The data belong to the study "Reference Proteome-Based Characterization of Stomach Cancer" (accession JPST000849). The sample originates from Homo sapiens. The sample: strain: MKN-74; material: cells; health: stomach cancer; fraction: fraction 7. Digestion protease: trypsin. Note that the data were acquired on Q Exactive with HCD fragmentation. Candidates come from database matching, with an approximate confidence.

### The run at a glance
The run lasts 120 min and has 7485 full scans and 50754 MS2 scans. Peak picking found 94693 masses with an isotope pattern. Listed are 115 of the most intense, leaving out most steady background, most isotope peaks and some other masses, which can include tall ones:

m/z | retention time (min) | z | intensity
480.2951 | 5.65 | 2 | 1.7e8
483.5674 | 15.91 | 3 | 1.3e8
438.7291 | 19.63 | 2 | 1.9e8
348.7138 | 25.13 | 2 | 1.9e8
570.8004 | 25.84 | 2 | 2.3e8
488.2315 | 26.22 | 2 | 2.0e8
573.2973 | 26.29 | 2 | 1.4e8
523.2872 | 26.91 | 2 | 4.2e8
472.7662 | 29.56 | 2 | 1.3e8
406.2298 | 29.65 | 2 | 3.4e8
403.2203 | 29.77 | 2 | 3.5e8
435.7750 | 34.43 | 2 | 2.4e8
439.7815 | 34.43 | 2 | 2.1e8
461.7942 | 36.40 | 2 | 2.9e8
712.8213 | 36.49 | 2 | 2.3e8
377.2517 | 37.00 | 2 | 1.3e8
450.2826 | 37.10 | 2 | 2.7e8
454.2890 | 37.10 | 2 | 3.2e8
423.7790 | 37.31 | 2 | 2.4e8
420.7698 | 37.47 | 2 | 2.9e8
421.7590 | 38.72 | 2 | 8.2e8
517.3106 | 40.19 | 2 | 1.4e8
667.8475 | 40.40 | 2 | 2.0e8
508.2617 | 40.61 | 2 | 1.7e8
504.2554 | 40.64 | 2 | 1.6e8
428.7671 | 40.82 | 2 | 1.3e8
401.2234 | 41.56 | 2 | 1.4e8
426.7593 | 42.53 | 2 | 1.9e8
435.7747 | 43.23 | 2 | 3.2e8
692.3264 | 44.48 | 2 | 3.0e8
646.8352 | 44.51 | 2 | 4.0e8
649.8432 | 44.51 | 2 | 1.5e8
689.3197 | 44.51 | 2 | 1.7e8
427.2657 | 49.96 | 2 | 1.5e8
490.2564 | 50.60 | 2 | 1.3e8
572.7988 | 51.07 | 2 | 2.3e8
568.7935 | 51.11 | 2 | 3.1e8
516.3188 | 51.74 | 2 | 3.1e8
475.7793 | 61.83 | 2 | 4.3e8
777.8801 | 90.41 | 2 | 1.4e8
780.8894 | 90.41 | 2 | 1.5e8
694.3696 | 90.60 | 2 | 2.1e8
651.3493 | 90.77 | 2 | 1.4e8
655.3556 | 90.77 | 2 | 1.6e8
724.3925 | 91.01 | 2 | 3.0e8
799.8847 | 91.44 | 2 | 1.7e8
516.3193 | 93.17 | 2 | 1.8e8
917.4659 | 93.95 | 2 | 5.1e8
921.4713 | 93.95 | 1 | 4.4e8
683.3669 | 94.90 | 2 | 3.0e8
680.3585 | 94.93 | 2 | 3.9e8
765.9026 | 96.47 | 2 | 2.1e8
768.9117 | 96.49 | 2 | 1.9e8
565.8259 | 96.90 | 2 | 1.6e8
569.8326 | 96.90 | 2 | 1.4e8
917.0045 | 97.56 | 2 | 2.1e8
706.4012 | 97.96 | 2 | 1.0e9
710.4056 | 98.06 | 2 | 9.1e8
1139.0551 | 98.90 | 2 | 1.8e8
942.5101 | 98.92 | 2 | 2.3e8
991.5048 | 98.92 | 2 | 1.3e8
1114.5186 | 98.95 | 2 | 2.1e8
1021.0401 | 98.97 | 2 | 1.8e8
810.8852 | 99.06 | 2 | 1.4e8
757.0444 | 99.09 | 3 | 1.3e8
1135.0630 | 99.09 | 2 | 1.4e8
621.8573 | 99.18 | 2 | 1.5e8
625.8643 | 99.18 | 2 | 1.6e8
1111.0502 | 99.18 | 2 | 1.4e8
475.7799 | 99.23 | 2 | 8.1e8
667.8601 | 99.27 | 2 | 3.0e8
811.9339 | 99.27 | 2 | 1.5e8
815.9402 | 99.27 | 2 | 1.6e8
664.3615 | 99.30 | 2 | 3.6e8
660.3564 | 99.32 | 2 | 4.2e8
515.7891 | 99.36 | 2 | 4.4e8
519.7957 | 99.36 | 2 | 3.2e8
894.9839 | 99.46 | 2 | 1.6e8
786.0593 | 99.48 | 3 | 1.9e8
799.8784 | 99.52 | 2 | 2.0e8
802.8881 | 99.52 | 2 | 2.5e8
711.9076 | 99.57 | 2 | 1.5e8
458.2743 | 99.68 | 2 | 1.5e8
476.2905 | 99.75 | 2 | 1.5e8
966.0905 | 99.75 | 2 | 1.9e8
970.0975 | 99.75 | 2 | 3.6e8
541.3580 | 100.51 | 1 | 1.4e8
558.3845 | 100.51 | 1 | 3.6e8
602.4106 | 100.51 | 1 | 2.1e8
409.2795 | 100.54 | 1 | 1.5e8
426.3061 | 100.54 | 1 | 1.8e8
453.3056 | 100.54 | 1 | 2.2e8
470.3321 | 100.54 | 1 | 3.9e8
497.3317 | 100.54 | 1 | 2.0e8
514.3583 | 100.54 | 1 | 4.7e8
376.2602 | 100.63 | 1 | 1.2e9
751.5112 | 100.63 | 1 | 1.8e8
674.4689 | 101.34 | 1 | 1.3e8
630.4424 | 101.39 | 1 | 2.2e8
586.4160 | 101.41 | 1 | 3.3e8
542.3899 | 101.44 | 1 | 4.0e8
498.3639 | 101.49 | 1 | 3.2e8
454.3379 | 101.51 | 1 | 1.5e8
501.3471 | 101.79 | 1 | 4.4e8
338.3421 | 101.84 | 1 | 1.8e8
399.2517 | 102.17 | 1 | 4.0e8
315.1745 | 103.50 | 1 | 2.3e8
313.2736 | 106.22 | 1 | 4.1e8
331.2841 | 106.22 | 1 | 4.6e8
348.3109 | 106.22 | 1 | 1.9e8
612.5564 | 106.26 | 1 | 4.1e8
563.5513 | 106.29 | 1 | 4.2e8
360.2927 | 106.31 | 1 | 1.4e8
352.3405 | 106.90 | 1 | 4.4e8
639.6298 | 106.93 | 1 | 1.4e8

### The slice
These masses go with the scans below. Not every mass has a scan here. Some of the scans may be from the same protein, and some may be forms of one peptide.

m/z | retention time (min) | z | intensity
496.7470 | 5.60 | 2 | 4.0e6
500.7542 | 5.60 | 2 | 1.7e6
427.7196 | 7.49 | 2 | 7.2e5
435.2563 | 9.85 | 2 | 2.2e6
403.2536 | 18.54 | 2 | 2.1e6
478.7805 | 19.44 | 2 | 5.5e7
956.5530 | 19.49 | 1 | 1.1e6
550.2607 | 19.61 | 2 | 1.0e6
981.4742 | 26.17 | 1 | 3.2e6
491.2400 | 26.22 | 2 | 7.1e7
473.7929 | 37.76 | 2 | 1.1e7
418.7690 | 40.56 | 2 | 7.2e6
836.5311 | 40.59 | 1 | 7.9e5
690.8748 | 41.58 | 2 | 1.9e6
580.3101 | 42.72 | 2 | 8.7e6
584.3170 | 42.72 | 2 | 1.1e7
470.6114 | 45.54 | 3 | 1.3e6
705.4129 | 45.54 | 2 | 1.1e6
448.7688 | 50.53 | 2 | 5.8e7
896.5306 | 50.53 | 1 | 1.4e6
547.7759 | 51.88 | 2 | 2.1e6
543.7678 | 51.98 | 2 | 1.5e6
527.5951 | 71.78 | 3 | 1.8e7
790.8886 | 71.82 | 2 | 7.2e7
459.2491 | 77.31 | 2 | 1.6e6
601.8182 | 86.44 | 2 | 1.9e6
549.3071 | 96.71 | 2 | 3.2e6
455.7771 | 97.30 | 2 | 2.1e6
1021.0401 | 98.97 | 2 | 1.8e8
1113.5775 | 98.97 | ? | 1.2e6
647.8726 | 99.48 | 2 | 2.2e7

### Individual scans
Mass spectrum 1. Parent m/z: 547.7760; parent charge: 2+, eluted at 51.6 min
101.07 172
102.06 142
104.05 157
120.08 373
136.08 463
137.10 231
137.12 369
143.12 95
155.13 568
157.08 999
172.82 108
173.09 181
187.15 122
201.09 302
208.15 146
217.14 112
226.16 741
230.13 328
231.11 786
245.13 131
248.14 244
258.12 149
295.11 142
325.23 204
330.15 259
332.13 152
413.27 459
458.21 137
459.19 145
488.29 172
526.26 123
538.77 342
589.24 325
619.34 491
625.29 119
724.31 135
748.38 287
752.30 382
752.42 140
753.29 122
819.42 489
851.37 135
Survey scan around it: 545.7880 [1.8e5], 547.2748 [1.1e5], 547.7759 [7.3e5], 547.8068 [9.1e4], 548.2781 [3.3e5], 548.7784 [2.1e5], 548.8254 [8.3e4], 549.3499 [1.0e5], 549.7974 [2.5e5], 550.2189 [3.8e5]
Identified fragments: a1 (101.07), E immonium (102.06), M immonium (104.05), F immonium (120.08), Y immonium (136.08), y1-H2O (137.12), y1 (155.13), int AE-CO (173.09), int AE (201.09), y2-H2O (208.15), y2 (226.16), a2 (248.14), b2-H2O (258.12), int MY (295.11), y3 (325.23), b3-NH3 (330.15), int AEM (332.13), b4-H2O (458.21), b4-NH3 (459.19), prec-H2O 2+ (538.77), b5-H2O (589.24), y5 (619.34), y6 (748.38), b6-H2O (752.30), b6-NH3 (753.29), y7 (819.42)
Likeliest peptide: QFAEMYVAK[Label:13C(6)15N(2)]
Est. probability: 99%
Other possibilities: none
Source protein: Elongation factor 2 (EEF2, P13639)

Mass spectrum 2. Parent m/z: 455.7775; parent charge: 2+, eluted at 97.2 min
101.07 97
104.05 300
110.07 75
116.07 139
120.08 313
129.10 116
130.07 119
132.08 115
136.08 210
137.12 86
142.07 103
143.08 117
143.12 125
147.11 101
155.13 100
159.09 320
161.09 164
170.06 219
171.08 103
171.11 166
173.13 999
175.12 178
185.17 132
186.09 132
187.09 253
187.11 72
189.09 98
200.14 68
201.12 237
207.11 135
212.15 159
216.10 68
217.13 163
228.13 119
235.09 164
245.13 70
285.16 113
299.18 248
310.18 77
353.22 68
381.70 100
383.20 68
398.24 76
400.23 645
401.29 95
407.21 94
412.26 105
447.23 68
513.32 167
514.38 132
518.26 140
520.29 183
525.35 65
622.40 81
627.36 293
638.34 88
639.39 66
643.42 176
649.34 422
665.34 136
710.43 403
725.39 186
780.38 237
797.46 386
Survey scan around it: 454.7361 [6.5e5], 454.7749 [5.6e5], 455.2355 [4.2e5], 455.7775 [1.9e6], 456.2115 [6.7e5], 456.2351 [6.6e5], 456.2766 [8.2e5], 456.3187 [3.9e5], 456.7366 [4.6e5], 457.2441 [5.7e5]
Identified fragments: a2 (143.12), b2 (171.11), y1 (175.12), y4-NH3 (383.20), b4 (398.24), y4 (400.23), y5 (513.32), y6 (627.36), y8 (797.46)
Likeliest peptide: LGLNLPAGR
Est. probability: 50%
Other possibilities: IGLNLPAGR 50%
Source protein: Transcription factor AP-2-delta (TFAP2D, Q7Z6R9) (or a close relative)

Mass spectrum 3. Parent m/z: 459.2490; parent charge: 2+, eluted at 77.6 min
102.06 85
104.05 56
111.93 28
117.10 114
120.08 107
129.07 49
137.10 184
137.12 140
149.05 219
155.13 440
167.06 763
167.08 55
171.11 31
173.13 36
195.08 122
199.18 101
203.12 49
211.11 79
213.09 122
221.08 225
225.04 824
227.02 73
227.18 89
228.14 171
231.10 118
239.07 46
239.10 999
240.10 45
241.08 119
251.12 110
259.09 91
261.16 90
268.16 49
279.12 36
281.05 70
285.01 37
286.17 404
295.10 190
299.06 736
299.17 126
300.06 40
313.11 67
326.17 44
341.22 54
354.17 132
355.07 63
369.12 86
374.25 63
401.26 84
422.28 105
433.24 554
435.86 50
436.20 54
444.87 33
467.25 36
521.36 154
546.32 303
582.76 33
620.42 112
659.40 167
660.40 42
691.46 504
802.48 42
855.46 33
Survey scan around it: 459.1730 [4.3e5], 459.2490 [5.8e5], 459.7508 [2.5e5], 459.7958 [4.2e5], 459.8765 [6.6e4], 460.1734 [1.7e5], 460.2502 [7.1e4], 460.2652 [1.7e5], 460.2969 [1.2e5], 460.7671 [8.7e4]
Identified fragments: a1 (102.06), M immonium (104.05), F immonium (120.08), y1-H2O (137.12), y1 (155.13), a2 (231.10), b2-H2O (241.08), b2 (259.09), y2 (286.17), b3-H2O (354.17), int LLF (374.25), y3 (433.24), b4-H2O (467.25), y4 (546.32), y5 (659.40)
Likeliest peptide: EELLFMK[Label:13C(6)15N(2)]
Est. probability: 99%
Other possibilities: none
Source protein: Keratin, type I cytoskeletal 18 (KRT18, P05783) (or a close relative)

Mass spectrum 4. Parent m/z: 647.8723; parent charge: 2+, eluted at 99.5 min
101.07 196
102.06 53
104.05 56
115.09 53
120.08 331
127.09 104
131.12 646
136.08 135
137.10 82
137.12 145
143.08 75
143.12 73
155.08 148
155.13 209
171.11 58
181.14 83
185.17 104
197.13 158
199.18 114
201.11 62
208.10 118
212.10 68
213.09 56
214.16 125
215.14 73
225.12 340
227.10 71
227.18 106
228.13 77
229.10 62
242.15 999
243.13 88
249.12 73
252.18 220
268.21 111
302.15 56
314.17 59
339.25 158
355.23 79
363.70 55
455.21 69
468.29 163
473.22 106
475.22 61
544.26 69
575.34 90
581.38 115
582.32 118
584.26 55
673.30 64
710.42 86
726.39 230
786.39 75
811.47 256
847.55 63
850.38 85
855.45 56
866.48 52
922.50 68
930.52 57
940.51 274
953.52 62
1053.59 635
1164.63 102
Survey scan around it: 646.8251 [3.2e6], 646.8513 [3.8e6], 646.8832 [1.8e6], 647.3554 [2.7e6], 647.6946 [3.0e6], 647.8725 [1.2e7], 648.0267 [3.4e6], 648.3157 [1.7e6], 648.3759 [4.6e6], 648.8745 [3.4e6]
Identified fragments: Q immonium (101.07), E immonium (102.06), y1-H2O (137.12), y1 (155.13), a2 (214.16), int LE-CO (215.14), b2-NH3 (225.12), b2 (242.15), int LE (243.13), y2 (268.21), int IEA (314.17), y3 (339.25), b3 (355.23), y4 (468.29), int LETE (473.22), y5 (581.38), y10-H2O 2+ (582.32), y6 (710.42), y7 (811.47), y8-H2O (922.50), y8 (940.51), y9 (1053.59), y10-NH3 (1164.63)
Likeliest peptide: LQLETEIEALK[Label:13C(6)15N(2)]
Est. probability: 99%
Other possibilities: none
Source protein: Keratin, type I cytoskeletal 18 (KRT18, P05783) (or a close relative)

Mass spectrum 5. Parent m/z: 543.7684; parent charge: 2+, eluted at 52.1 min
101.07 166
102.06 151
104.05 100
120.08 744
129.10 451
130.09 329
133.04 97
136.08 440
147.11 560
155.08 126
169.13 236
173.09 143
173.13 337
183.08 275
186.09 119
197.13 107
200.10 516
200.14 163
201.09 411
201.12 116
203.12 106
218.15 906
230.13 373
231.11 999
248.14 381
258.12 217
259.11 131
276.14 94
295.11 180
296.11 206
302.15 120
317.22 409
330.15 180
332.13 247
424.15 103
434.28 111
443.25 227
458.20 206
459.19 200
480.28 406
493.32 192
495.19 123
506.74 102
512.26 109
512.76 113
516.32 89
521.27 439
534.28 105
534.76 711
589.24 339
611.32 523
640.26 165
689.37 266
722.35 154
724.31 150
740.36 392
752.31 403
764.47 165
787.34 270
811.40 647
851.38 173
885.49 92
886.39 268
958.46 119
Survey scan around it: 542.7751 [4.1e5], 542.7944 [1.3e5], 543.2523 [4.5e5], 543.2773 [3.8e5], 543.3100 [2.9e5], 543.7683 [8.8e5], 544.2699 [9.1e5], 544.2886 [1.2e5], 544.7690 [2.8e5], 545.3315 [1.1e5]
Compared with scan 1, the neutral mass is about 8.02 Da lighter. Shifted by that mass: scan 1's y1 to 147.11, y2 to 218.15, y3 to 317.22, y5 to 611.32, y6 to 740.36.
Identified fragments: a1 (101.07), E immonium (102.06), M immonium (104.05), F immonium (120.08), y1-H2O (129.10), y1-NH3 (130.09), Y immonium (136.08), y1 (147.11), int AE-CO (173.09), int AE-H2O (183.08), y2-H2O (200.14), int AE (201.09), y2-NH3 (201.12), y2 (218.15), a2 (248.14), b2-H2O (258.12), b2-NH3 (259.11), b2 (276.14), int MY (295.11), y3 (317.22), b3-NH3 (330.15), int AEM (332.13), int EMY (424.15), b4-H2O (458.20), b4-NH3 (459.19), y4 (480.28), int AEMY (495.19), prec-H2O 2+ (534.76), b5-H2O (589.24), y5 (611.32), y6-H2O (722.35), y6 (740.36), b6-H2O (752.31), y7 (811.40), b7-H2O (851.38), y8 (958.46)
Likeliest peptide: QFAEMYVAK
Est. probability: 99%
Other possibilities: none
Source protein: Elongation factor 2 (EEF2, P13639)

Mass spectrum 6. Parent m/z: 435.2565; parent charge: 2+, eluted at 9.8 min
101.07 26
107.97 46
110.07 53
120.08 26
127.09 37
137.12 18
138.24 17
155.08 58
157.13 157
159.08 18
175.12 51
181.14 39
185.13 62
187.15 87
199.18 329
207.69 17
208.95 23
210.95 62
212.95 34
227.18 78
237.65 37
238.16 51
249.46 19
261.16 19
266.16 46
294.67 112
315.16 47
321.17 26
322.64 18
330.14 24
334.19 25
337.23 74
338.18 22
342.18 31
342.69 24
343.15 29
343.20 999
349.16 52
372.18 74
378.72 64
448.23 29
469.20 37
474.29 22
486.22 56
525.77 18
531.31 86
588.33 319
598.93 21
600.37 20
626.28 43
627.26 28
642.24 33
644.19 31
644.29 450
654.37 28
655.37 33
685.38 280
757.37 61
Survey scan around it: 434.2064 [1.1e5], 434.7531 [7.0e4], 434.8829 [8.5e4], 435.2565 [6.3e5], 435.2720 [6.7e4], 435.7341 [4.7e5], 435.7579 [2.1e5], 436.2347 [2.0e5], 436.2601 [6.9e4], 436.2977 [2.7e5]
Identified fragments: H immonium (110.07), int PG-CO (127.09), int PG (155.08), a2 (157.13), y1 (181.14), b2 (185.13), y4 2+ (237.65), y2 (238.16), y5 2+ (266.16), y6 2+ (294.67), y3 (337.23), y7 2+ (343.20), int PGGH (349.16), y8 2+ (378.72), int PGGHV (448.23), y4 (474.29), y5 (531.31), y6 (588.33), y7 (685.38)
Likeliest peptide: LAPGGHVGR[Label:13C(6)]
Est. probability: 99%
Other possibilities: none
Source protein: Large ribosomal subunit protein uL4 (RPL4, P36578)

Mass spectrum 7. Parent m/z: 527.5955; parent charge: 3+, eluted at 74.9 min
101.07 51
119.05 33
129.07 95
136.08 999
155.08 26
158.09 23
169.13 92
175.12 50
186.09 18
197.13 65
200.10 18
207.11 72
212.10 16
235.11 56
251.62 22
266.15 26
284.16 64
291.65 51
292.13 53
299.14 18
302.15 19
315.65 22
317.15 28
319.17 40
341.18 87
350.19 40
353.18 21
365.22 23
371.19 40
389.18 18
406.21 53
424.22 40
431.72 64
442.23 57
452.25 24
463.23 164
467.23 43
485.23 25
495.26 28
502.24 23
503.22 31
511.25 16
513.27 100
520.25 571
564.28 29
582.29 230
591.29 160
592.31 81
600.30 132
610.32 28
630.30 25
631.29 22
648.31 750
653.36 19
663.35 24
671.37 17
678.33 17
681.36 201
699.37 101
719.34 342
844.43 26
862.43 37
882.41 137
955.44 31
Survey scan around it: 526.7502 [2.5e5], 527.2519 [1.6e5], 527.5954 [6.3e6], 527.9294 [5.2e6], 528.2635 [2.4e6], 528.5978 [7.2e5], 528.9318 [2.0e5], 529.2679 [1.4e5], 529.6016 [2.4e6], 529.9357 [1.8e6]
Identified fragments: int AG-CO (101.07), int AG (129.07), Y immonium (136.08), y1-NH3 (158.09), a2 (169.13), y1 (175.12), int GAG (186.09), b2 (197.13), int AGA (200.10), int YA-CO (207.11), int YA (235.11), y6-H2O 2+ (251.62), b3-H2O (266.15), b3 (284.16), int YAG (292.13), y3-NH3 (302.15), y8-H2O 2+ (315.65), int SSAA (317.15), y3 (319.17), b4-H2O (353.18), b4 (371.19), y4-NH3 (389.18), y4 (406.21), b5-H2O (424.22), b5 (442.23), y5 (463.23), b6-H2O (495.26), y6-H2O (502.24), y6-NH3 (503.22), b6 (513.27), y6 (520.25), b7-H2O (582.29), y7 (591.29), b7 (600.30), y8-H2O (630.30), y8-NH3 (631.29), y8 (648.31), b8-H2O (681.36), b8 (699.37), y9 (719.34), b9-H2O (844.43), b9 (862.43), y10 (882.41)
Likeliest peptide: PVSSAASVYAGAGGSGSR
Est. probability: 99%
Other possibilities: none
Source protein: Keratin, type I cytoskeletal 18 (KRT18, P05783) (or a close relative)

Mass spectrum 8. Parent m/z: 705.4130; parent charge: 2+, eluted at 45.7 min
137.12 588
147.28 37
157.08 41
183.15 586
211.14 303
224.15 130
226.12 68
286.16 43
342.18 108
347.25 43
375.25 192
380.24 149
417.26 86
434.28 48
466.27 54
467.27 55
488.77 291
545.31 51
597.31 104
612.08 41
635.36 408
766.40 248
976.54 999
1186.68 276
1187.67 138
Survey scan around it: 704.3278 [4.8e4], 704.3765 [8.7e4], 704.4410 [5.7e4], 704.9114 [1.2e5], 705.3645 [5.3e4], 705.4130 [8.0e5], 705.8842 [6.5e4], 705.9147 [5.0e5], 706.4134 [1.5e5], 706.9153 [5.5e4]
Identified fragments: y1-H2O (137.12), int PI-CO (183.15), int PI (211.14), b2 (224.15), int PQ (226.12), int PIM (342.18), int K[Label:13C(6)15N(2)]PI (347.25), y3 (380.24), b4-NH3 (417.26), b4 (434.28), y4 (467.27), y9 2+ (488.77), y10 2+ (545.31), int PIMPAS (597.31), y6 (635.36), y7 (766.40), y9 (976.54), y11 (1186.68)
Likeliest peptide: SK[Label:13C(6)15N(2)]PIPIMPASPQK[Label:13C(6)15N(2)]
Est. probability: 99%
Other possibilities: none
Source protein: Dynamin-1-like protein (DNM1L, O00429)

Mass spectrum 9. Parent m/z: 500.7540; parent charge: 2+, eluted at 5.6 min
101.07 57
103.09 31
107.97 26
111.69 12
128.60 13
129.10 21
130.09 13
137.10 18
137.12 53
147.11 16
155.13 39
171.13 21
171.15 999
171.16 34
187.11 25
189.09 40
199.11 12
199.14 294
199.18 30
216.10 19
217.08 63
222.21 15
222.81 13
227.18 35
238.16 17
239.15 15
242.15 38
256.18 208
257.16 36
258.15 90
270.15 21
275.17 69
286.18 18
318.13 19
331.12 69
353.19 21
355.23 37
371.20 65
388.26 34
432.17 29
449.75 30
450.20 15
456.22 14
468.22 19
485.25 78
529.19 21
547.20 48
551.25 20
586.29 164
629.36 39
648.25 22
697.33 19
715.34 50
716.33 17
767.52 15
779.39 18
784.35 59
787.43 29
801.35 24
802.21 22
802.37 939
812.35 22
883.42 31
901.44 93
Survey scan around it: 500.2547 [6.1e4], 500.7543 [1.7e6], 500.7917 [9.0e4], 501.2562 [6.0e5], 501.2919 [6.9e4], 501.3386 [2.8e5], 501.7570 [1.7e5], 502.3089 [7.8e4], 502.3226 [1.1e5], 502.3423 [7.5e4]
Identified fragments: y1-H2O (137.12), y1 (155.13), a2 (171.15), int VS (187.11), int SE-CO (189.09), b2 (199.14), int TN (216.10), int SE (217.08), y2-H2O (238.16), y2-NH3 (239.15), y2 (256.18), b3 (286.18), int SET (318.13), int TND (331.12), y3-H2O (353.19), y3 (371.20), int SETN (432.17), y4 (485.25), y5 (586.29), y6-H2O (697.33), y6 (715.34), y7 (802.37), y8-H2O (883.42), y8 (901.44)
Likeliest peptide: VVSETNDTK[Label:13C(6)15N(2)]
Est. probability: 99%
Other possibilities: none
Source protein: Keratin, type I cytoskeletal 18 (KRT18, P05783) (or a close relative)

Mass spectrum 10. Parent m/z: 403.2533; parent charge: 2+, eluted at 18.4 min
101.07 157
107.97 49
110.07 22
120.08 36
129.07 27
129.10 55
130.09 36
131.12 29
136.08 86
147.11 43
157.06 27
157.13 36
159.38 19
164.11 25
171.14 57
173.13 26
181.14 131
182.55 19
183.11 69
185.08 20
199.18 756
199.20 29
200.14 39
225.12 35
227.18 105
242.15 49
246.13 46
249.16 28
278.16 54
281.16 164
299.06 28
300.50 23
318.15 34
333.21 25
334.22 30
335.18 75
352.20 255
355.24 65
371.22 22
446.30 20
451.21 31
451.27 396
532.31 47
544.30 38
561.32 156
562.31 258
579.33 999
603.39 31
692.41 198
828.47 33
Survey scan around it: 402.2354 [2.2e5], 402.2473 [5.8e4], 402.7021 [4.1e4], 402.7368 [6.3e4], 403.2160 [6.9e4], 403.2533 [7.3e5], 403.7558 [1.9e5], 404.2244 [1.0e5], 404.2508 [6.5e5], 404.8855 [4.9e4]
Identified fragments: Q immonium (101.07), y1-NH3 (164.11), y1 (181.14), a2 (199.18), b2 (227.18), int IQ (242.15), y2-NH3 (278.16), y3-NH3 (335.18), y3 (352.20), b3 (355.24), y4 (451.27), y5-NH3 (562.31), y5 (579.33), y6 (692.41)
Likeliest peptide: IIQVGNR[Label:13C(6)]
Est. probability: 50%
Other possibilities: ILQVGNR[Label:13C(6)] 50%
Source protein: C-1-tetrahydrofolate synthase, cytoplasmic (MTHFD1, P11586) (or a close relative)

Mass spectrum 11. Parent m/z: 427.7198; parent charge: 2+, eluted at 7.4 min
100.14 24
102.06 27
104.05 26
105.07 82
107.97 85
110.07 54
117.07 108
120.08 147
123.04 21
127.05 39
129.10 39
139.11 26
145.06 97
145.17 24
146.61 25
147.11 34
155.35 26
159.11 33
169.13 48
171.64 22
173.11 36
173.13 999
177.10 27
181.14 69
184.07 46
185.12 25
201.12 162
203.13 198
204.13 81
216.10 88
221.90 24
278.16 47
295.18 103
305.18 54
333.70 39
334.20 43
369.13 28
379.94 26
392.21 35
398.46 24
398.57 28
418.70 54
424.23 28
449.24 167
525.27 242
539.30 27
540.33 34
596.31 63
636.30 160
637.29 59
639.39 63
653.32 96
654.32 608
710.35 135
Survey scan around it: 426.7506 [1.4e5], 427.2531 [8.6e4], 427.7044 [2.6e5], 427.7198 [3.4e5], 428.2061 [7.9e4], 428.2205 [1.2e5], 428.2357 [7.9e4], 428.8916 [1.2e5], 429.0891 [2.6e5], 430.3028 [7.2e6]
Identified fragments: E immonium (102.06), a2 (173.13), y1 (181.14), b2 (201.12), y2-NH3 (278.16), y2 (295.18), y3 (424.23), y4 (525.27), y5-H2O (636.30), y5-NH3 (637.29), y5 (654.32)
Likeliest peptide: SLETENR[Label:13C(6)]
Est. probability: 99%
Other possibilities: none
Source protein: Keratin, type I cytoskeletal 18 (KRT18, P05783) (or a close relative)

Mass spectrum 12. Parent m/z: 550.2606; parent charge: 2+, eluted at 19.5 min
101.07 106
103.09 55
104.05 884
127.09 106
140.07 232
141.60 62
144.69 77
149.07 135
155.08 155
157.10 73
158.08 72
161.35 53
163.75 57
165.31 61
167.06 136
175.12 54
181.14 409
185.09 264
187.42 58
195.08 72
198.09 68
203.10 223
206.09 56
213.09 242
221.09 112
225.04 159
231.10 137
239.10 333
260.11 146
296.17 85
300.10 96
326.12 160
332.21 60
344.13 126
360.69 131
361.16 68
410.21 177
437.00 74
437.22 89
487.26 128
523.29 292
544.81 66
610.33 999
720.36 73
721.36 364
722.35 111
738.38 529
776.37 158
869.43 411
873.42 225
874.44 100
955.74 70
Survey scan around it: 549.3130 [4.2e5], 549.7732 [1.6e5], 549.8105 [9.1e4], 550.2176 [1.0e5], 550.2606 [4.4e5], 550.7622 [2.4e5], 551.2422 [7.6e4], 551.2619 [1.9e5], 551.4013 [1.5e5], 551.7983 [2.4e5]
Identified fragments: Q immonium (101.07), M immonium (104.05), y1 (181.14), a2 (203.10), b2-H2O (213.09), b2 (231.10), int MQ (260.11), y2 (296.17), b3-H2O (344.13), y6-H2O 2+ (360.69), int TMQ (361.16), y3 (410.21), y4 (523.29), y5 (610.33), y6-NH3 (721.36), y6 (738.38), y7 (869.43)
Likeliest peptide: ETMQSLNDR[Label:13C(6)]
Est. probability: 99%
Other possibilities: none
Source protein: Keratin, type I cytoskeletal 18 (KRT18, P05783) (or a close relative)

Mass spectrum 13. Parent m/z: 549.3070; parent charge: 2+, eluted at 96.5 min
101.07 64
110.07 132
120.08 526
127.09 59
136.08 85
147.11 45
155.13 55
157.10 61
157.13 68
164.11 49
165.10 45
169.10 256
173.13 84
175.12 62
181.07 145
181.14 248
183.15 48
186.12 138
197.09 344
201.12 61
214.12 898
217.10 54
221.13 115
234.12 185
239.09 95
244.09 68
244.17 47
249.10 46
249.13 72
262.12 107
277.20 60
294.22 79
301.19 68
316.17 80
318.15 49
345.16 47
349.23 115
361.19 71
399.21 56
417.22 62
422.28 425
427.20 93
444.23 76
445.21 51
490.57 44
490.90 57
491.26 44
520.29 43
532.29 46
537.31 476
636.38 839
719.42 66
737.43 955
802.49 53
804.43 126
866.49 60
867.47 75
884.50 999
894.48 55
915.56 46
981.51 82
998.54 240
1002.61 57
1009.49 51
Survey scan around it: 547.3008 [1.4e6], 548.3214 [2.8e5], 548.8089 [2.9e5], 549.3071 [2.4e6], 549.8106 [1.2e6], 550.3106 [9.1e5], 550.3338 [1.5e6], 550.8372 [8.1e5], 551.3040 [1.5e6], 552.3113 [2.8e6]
Identified fragments: Q immonium (101.07), F immonium (120.08), y1-NH3 (164.11), int TV-CO (173.13), y1 (181.14), a2 (186.12), b2-NH3 (197.09), int TV (201.12), b2 (214.12), int FT-CO (221.13), int NF-CO (234.12), int DQ (244.09), int FT (249.13), int NF (262.12), y2-NH3 (277.20), y2 (294.22), b3 (361.19), y3 (422.28), b4-H2O (444.23), b4-NH3 (445.21), y8-NH3 2+ (491.26), y4-NH3 (520.29), y4 (537.31), y5 (636.38), y6-H2O (719.42), y6 (737.43), y7-H2O (866.49), y7-NH3 (867.47), y7 (884.50), y8-NH3 (981.51), y8 (998.54)
Likeliest peptide: VNFTVDQIR[Label:13C(6)]
Est. probability: 99%
Other possibilities: none
Source protein: Elongation factor 2 (EEF2, P13639)

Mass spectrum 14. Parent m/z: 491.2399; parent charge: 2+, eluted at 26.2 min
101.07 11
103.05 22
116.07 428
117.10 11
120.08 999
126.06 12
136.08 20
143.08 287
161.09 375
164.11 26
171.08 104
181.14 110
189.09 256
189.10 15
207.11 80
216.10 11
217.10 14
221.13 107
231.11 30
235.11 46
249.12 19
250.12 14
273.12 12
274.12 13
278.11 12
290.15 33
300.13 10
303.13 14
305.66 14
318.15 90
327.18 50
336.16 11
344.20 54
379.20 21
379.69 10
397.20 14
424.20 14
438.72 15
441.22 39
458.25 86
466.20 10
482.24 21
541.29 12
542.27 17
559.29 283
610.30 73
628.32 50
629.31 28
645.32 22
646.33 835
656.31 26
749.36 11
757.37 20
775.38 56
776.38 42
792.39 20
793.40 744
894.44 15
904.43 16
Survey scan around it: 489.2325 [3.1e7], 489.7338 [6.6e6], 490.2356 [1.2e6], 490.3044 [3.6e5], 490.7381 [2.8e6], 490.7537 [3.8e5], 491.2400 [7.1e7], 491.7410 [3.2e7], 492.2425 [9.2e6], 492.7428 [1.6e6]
Identified fragments: F immonium (120.08), Y immonium (136.08), a2 (161.09), y1-NH3 (164.11), b2-H2O (171.08), y1 (181.14), b2 (189.09), int FS-CO (207.11), int TN (216.10), int FS-H2O (217.10), int TF-CO (221.13), int TF-H2O (231.11), int FS (235.11), int TF (249.12), int NY-CO (250.12), int NY (278.11), int STN (303.13), b3-H2O (318.15), y2-NH3 (327.18), b3 (336.16), y2 (344.20), y6 2+ (397.20), y7-H2O 2+ (438.72), y3-NH3 (441.22), y3 (458.25), prec-H2O 2+ (482.24), y4-H2O (541.29), y4-NH3 (542.27), y4 (559.29), y5-H2O (628.32), y5 (646.33), y6-H2O (775.38), y6 (793.40), y7 (894.44)
Likeliest peptide: STFSTNYR[Label:13C(6)]
Est. probability: 99%
Other possibilities: none
Source protein: Keratin, type I cytoskeletal 18 (KRT18, P05783) (or a close relative)

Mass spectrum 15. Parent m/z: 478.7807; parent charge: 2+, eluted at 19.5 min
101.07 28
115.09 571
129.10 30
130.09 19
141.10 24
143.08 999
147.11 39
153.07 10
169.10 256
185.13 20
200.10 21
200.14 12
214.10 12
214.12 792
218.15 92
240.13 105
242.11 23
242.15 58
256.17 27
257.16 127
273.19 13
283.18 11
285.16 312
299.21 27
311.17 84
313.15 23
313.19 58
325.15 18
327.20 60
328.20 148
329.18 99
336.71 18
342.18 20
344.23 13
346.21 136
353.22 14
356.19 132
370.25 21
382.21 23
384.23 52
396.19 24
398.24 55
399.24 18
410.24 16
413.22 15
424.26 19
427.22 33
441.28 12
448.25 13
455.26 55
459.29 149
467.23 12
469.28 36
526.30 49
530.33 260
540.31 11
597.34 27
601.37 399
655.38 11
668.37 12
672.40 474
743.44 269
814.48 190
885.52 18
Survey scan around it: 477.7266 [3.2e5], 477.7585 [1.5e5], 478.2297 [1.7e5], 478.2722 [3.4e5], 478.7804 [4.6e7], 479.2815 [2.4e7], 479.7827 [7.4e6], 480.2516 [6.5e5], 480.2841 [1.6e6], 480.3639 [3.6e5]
Identified fragments: Q immonium (101.07), a2 (115.09), y1-H2O (129.10), y1-NH3 (130.09), b2 (143.08), y1 (147.11), int AL (185.13), int QA (200.10), y2-H2O (200.14), b3 (214.12), y2 (218.15), int LQ (242.15), int AAL (256.17), a4 (257.16), b4 (285.16), int ALQ (313.19), int AAAL (327.20), y3-H2O (328.20), y3-NH3 (329.18), y7 2+ (336.71), y3 (346.21), b5 (356.19), int AALQ (384.23), y4-H2O (441.28), y4 (459.29), y5 (530.33), y6 (601.37), y7-NH3 (655.38), y7 (672.40), y8 (743.44), y9 (814.48), y10 (885.52)
Likeliest peptide: AAAAAAALQAK
Est. probability: 99%
Other possibilities: none
Source protein: Large ribosomal subunit protein uL4 (RPL4, P36578)

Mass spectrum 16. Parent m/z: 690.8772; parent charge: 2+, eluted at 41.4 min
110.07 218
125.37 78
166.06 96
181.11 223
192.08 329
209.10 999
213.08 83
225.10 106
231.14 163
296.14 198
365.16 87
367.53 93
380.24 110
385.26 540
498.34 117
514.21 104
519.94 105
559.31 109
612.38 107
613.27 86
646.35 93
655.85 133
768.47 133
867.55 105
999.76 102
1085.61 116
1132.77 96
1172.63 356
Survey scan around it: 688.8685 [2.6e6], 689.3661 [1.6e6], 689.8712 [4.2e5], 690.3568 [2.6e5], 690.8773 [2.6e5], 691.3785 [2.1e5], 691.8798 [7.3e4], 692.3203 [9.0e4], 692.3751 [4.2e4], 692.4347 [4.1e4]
Identified fragments: H immonium (110.07), a2 (181.11), b2 (209.10), int HS (225.10), b3 (296.14), b4-H2O (365.16), y3 (385.26), y4 (498.34), b5 (514.21), y5 (612.38), b6 (613.27), y12-H2O 2+ (646.35), y7 (768.47), y8 (867.55), y10 (1085.61), y11 (1172.63)
Likeliest peptide: AHSSMVGVNLPHK[Label:2H(4)]
Est. probability: 90%
Other possibilities: none
Source protein: Phosphoglycerate kinase 2 (PGK2, P07205)

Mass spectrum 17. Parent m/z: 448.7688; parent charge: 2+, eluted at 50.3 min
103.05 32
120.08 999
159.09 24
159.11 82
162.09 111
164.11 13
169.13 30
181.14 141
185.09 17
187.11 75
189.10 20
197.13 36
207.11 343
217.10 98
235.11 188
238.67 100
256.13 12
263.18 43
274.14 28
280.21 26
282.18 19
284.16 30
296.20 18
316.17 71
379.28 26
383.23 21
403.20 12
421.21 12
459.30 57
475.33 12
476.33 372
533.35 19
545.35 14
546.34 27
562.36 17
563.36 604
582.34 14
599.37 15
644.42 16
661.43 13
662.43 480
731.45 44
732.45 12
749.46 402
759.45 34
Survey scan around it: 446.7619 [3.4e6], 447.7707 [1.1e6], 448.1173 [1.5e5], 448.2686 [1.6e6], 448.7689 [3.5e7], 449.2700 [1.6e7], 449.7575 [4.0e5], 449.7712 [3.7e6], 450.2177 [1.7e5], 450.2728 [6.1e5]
Identified fragments: F immonium (120.08), int SV-CO (159.11), y1-NH3 (164.11), int PV-CO (169.13), y1 (181.14), int SP (185.09), int SV (187.11), int PV (197.13), a2 (207.11), b2-H2O (217.10), b2 (235.11), y4 2+ (238.67), int SVS-H2O (256.13), y2-NH3 (263.18), int SVS (274.14), y2 (280.21), y5 2+ (282.18), int VSP (284.16), int PVV (296.20), b3-H2O (316.17), y3 (379.28), int VSPV (383.23), b4-H2O (403.20), b4 (421.21), y4-NH3 (459.30), y4 (476.33), y5-H2O (545.35), y5-NH3 (546.34), y5 (563.36), y6-H2O (644.42), y6 (662.43), y7-H2O (731.45), y7 (749.46)
Likeliest peptide: FSVSPVVR[Label:13C(6)]
Est. probability: 99%
Other possibilities: none
Source protein: Elongation factor 2 (EEF2, P13639)

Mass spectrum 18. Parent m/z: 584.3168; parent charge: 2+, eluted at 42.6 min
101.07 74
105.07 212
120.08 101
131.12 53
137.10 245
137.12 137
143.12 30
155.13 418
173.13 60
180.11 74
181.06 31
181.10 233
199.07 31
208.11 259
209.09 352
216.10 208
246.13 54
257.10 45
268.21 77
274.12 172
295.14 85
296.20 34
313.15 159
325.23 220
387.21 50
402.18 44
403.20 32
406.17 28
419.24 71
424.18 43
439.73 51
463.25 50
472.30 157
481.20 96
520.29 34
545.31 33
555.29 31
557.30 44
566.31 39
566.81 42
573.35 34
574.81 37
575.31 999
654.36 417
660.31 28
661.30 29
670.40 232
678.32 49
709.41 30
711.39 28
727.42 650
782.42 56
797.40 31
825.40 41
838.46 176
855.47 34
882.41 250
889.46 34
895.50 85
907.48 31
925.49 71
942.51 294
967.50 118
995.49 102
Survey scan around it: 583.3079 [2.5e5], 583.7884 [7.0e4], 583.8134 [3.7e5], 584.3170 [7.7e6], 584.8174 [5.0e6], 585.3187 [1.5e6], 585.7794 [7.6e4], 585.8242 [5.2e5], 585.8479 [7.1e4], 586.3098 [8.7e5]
Identified fragments: a1 (101.07), F immonium (120.08), y1-H2O (137.12), y1 (155.13), b2-H2O (208.11), b2-NH3 (209.09), int SQ (216.10), y2 (268.21), b3-H2O (295.14), b3 (313.15), y3 (325.23), int GPTF (403.20), y8-H2O 2+ (419.24), b4-NH3 (424.18), y9-NH3 2+ (463.25), y4 (472.30), b5-NH3 (481.20), y10 2+ (520.29), y5 (573.35), prec-H2O 2+ (575.31), y6 (670.40), b7-H2O (678.32), y7-H2O (709.41), y7 (727.42), b8-H2O (825.40), y8-NH3 (838.46), b9-H2O (882.41), y9-NH3 (925.49), y9 (942.51), b10-H2O (995.49)
Likeliest peptide: QPSQGPTFGIK[Label:13C(6)15N(2)]
Est. probability: 99%
Other possibilities: none
Source protein: C-1-tetrahydrofolate synthase, cytoplasmic (MTHFD1, P11586)

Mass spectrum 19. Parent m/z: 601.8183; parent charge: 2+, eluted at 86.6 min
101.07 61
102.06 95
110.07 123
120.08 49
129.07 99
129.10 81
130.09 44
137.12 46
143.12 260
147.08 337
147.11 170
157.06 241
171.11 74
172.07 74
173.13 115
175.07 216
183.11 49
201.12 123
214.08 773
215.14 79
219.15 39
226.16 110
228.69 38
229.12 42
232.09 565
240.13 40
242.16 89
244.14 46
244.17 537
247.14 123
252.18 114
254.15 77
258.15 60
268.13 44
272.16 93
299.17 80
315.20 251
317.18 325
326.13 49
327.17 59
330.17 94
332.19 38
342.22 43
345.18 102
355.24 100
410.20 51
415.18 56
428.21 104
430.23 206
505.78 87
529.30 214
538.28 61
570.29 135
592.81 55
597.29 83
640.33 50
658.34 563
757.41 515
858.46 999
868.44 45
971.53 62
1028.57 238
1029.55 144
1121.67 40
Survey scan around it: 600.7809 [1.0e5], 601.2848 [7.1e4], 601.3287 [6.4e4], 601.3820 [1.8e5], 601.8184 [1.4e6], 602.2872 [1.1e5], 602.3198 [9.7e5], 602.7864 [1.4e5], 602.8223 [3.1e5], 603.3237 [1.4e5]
Identified fragments: E immonium (102.06), y1-H2O (129.10), y1-NH3 (130.09), int GL-CO (143.12), a2 (147.08), y1 (147.11), b2-H2O (157.06), int GL (171.11), int TV-CO (173.13), b2 (175.07), int TV-H2O (183.11), int TV (201.12), b3-H2O (214.08), int LT (215.14), y2-H2O (226.16), int VE (229.12), b3 (232.09), int SGL-H2O (240.13), y2 (244.17), int GLT-H2O (254.15), int SGL (258.15), int GLT (272.16), y3 (315.20), a4 (317.18), b4-H2O (327.17), int TVE (330.17), b4 (345.18), int EVDA (415.18), b5-H2O (428.21), y4 (430.23), y10-H2O 2+ (505.78), y5 (529.30), prec-H2O 2+ (592.81), y6-H2O (640.33), y6 (658.34), y7 (757.41), y8 (858.46), y10 (1028.57)
Likeliest peptide: SSGLTVEVDAPK
Est. probability: 99%
Other possibilities: none
Source protein: Keratin, type I cytoskeletal 18 (KRT18, P05783) (or a close relative)

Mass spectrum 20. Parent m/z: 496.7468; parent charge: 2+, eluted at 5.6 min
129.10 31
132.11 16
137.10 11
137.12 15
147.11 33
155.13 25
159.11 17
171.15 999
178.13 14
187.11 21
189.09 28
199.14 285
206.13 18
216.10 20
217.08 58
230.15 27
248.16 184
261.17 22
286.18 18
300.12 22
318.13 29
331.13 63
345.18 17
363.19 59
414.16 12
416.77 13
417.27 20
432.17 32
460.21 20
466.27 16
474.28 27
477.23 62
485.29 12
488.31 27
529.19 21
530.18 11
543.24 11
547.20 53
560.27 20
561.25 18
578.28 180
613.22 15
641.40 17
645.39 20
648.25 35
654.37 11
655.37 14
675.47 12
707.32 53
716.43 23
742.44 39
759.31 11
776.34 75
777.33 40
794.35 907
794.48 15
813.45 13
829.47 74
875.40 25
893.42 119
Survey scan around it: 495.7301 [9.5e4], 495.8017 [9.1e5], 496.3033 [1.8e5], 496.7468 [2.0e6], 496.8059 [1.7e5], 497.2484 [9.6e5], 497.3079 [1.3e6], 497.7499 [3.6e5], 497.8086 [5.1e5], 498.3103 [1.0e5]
Relative to scan 9, the neutral mass is about 8.01 Da lighter. Recurring here: scan 9's b2 and b3. Shifted by that mass: that scan's y1 to 147.11, y2 to 248.16, y3 to 363.19, y4 to 477.23, y5 to 578.28.
Identified fragments: y1-H2O (129.10), y1 (147.11), int VS-CO (159.11), a2 (171.15), int VS (187.11), int SE-CO (189.09), b2 (199.14), int TN (216.10), int SE (217.08), y2-H2O (230.15), y2 (248.16), b3 (286.18), int SET-H2O (300.12), int SET (318.13), int TND (331.13), y3-H2O (345.18), y3 (363.19), int SETN (432.17), y4-NH3 (460.21), y4 (477.23), y5-H2O (560.27), y5-NH3 (561.25), y5 (578.28), y6 (707.32), y7-H2O (776.34), y7-NH3 (777.33), y7 (794.35), y8 (893.42)
Likeliest peptide: VVSETNDTK
Est. probability: 90%
Other possibilities: none
Source protein: Keratin, type I cytoskeletal 18 (KRT18, P05783) (or a close relative)

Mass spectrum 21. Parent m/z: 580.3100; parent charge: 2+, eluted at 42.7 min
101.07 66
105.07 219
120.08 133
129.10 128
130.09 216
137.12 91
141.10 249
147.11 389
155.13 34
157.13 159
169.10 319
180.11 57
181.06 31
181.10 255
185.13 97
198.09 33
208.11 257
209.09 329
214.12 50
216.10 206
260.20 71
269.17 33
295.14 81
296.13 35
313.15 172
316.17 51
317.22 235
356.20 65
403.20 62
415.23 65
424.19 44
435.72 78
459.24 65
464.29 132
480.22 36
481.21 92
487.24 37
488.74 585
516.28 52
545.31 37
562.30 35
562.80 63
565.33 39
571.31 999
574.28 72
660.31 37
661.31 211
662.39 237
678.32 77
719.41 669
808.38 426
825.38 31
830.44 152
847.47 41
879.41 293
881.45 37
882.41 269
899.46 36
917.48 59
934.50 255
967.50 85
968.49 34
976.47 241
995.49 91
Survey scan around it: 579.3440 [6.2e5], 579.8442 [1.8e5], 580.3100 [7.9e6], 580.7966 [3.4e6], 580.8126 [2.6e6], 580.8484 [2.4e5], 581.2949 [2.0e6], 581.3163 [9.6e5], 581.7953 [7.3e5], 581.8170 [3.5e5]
Relative to scan 18, this peptide measures about 8.01 Da lighter. The peaks in common include that scan's b3. Moved by the same mass: scan 18's y1 to 147.11, y2 to 260.20, y3 to 317.22, y4 to 464.29, y5 to 565.33.
Identified fragments: a1 (101.07), F immonium (120.08), y1-H2O (129.10), y1-NH3 (130.09), y1 (147.11), int SQ-H2O (198.09), b2-H2O (208.11), b2-NH3 (209.09), int SQ (216.10), y2 (260.20), b3-H2O (295.14), b3-NH3 (296.13), b3 (313.15), y3 (317.22), int GPTF (403.20), y8-H2O 2+ (415.23), b4-NH3 (424.19), y9-NH3 2+ (459.24), y4 (464.29), b5-H2O (480.22), b5-NH3 (481.21), y10 2+ (516.28), y5 (565.33), prec-H2O 2+ (571.31), y6 (662.39), b7-H2O (678.32), y7 (719.41), b8-H2O (825.38), y8-NH3 (830.44), y8 (847.47), b9-H2O (882.41), y9-NH3 (917.48), y9 (934.50), b10-H2O (995.49)
Likeliest peptide: QPSQGPTFGIK
Est. probability: 99%
Other possibilities: none
Source protein: C-1-tetrahydrofolate synthase, cytoplasmic (MTHFD1, P11586)

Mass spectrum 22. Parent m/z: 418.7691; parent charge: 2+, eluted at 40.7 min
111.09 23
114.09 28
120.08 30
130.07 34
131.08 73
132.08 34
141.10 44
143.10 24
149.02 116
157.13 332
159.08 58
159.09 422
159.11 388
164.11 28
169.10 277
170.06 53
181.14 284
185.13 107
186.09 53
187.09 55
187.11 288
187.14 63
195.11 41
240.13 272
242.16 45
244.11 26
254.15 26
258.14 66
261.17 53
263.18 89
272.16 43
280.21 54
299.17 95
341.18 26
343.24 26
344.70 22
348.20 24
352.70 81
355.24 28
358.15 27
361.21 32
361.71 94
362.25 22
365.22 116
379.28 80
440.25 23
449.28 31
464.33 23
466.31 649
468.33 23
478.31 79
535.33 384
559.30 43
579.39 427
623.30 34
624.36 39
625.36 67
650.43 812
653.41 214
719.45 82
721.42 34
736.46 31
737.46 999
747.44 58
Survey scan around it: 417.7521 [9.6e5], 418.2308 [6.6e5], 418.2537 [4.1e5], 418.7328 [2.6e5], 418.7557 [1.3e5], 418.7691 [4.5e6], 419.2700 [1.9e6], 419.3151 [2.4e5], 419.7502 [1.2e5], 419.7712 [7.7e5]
Identified fragments: int SA-CO (131.08), int AL-CO (157.13), int SA (159.08), a2 (159.11), y1-NH3 (164.11), b2-H2O (169.10), y1 (181.14), int AL (185.13), b2 (187.11), b3-H2O (240.13), int SAL-H2O (254.15), b3 (258.14), y2-NH3 (263.18), int SAL (272.16), y2 (280.21), y3-NH3 (362.25), y3 (379.28), b5-H2O (440.25), y4-NH3 (449.28), y4 (466.31), y5 (579.39), y6 (650.43), y7-H2O (719.45), y7 (737.46)
Likeliest peptide: VSALSVVR[Label:13C(6)]
Est. probability: 99%
Other possibilities: none
Source protein: Electrogenic aspartate/glutamate antiporter SLC25A13, mitochondrial (SLC25A13, Q9UJS0)

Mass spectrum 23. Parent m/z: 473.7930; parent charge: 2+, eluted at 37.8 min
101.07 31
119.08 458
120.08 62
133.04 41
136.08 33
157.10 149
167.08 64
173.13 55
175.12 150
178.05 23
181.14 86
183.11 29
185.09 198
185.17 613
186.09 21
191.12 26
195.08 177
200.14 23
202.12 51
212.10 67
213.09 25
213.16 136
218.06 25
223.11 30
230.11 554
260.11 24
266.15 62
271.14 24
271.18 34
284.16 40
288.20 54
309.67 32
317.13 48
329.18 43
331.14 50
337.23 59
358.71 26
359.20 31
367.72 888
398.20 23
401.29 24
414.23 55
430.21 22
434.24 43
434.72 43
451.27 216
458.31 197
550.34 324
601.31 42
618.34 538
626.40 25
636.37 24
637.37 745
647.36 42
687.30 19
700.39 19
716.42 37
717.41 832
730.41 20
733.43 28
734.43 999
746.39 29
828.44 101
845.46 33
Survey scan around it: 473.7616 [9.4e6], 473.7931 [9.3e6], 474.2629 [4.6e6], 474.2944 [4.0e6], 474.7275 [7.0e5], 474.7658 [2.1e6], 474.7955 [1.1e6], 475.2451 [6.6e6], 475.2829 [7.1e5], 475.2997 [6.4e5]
Identified fragments: int GV (157.10), int PS-H2O (167.08), y1 (181.14), int PS (185.09), a2 (185.17), b2 (213.16), int VPS-H2O (266.15), int VNG (271.14), int VPS (284.16), y3 (337.23), y7-H2O 2+ (358.71), y7-NH3 2+ (359.20), y7 2+ (367.72), int PSVN (398.20), y4-NH3 (434.24), y4 (451.27), y5 (550.34), y6 (637.37), y7-H2O (716.42), y7 (734.43)
Likeliest peptide: LVPSVNGVR[Label:13C(6)]
Est. probability: 99%
Other possibilities: none
Source protein: C-1-tetrahydrofolate synthase, cytoplasmic (MTHFD1, P11586)

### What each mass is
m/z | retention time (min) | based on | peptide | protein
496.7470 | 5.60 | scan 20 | VVSETNDTK | KRT18 (or a close relative)
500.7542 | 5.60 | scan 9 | VVSETNDTK[Label:13C(6)15N(2)] | KRT18 (or a close relative)
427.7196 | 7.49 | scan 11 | SLETENR[Label:13C(6)] | KRT18 (or a close relative)
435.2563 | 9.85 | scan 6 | LAPGGHVGR[Label:13C(6)] | RPL4
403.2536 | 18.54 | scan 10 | IIQVGNR[Label:13C(6)] (I or L uncertain) | MTHFD1 (or a close relative)
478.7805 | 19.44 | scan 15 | AAAAAAALQAK | RPL4
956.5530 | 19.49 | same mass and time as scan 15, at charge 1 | AAAAAAALQAK | RPL4
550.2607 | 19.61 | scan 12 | ETMQSLNDR[Label:13C(6)] | KRT18 (or a close relative)
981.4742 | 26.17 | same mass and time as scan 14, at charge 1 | STFSTNYR[Label:13C(6)] | KRT18 (or a close relative)
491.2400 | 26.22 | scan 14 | STFSTNYR[Label:13C(6)] | KRT18 (or a close relative)
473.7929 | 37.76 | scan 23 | LVPSVNGVR[Label:13C(6)] | MTHFD1
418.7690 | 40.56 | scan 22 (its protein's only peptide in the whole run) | VSALSVVR[Label:13C(6)] | SLC25A13 (rests on one peptide)
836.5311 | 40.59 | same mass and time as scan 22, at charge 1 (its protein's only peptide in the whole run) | VSALSVVR[Label:13C(6)] | SLC25A13 (rests on one peptide)
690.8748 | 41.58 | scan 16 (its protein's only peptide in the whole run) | AHSSMVGVNLPHK[Label:2H(4)] | PGK2 (rests on one peptide)
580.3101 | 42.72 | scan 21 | QPSQGPTFGIK | MTHFD1
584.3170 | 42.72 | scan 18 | QPSQGPTFGIK[Label:13C(6)15N(2)] | MTHFD1
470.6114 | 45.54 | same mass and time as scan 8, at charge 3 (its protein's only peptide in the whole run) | SK[Label:13C(6)15N(2)]PIPIMPASPQK[Label:13C(6)15N(2)] | DNM1L (rests on one peptide)
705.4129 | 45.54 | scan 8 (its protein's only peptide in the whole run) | SK[Label:13C(6)15N(2)]PIPIMPASPQK[Label:13C(6)15N(2)] | DNM1L (rests on one peptide)
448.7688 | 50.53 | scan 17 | FSVSPVVR[Label:13C(6)] | EEF2
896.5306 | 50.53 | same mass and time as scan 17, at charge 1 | FSVSPVVR[Label:13C(6)] | EEF2
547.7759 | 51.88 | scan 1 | QFAEMYVAK[Label:13C(6)15N(2)] | EEF2
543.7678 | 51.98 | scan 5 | QFAEMYVAK | EEF2
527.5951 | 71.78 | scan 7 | PVSSAASVYAGAGGSGSR | KRT18 (or a close relative)
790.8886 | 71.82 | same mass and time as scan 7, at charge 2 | PVSSAASVYAGAGGSGSR | KRT18 (or a close relative)
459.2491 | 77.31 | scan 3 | EELLFMK[Label:13C(6)15N(2)] | KRT18 (or a close relative)
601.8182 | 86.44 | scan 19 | SSGLTVEVDAPK | KRT18 (or a close relative)
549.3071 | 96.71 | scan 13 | VNFTVDQIR[Label:13C(6)] | EEF2
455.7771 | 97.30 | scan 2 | LGLNLPAGR (I or L uncertain) | TFAP2D (or a close relative)
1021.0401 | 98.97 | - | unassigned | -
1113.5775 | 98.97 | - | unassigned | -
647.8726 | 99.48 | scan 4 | LQLETEIEALK[Label:13C(6)15N(2)] | KRT18 (or a close relative)

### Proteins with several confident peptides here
- Scans 1, 5, 13 and 17: 3 peptides of Elongation factor 2 (EEF2, P13639). These scans cover residues 2-10, 227-235 and 499-506 of its 858 residues.
- Scans 3, 4, 7, 9, 11, 12, 14, 19 and 20: 8 peptides of Keratin, type I cytoskeletal 18 (KRT18, P05783). These scans cover residues 7-14, 28-45, 82-90, 100-106, 197-214, 230-241 and 418-426 of its 430 residues. 1 of the peptides could also come from a close relative.
- Scans 6 and 15: 2 peptides of Large ribosomal subunit protein uL4 (RPL4, P36578). These scans cover residues 240-248 and 354-364 of its 427 residues.
- Scans 10, 18, 21 and 23: 3 peptides of C-1-tetrahydrofolate synthase, cytoplasmic (MTHFD1, P11586). These scans cover residues 40-46, 411-421 and 479-487 of its 935 residues. 1 of the peptides could also come from a close relative.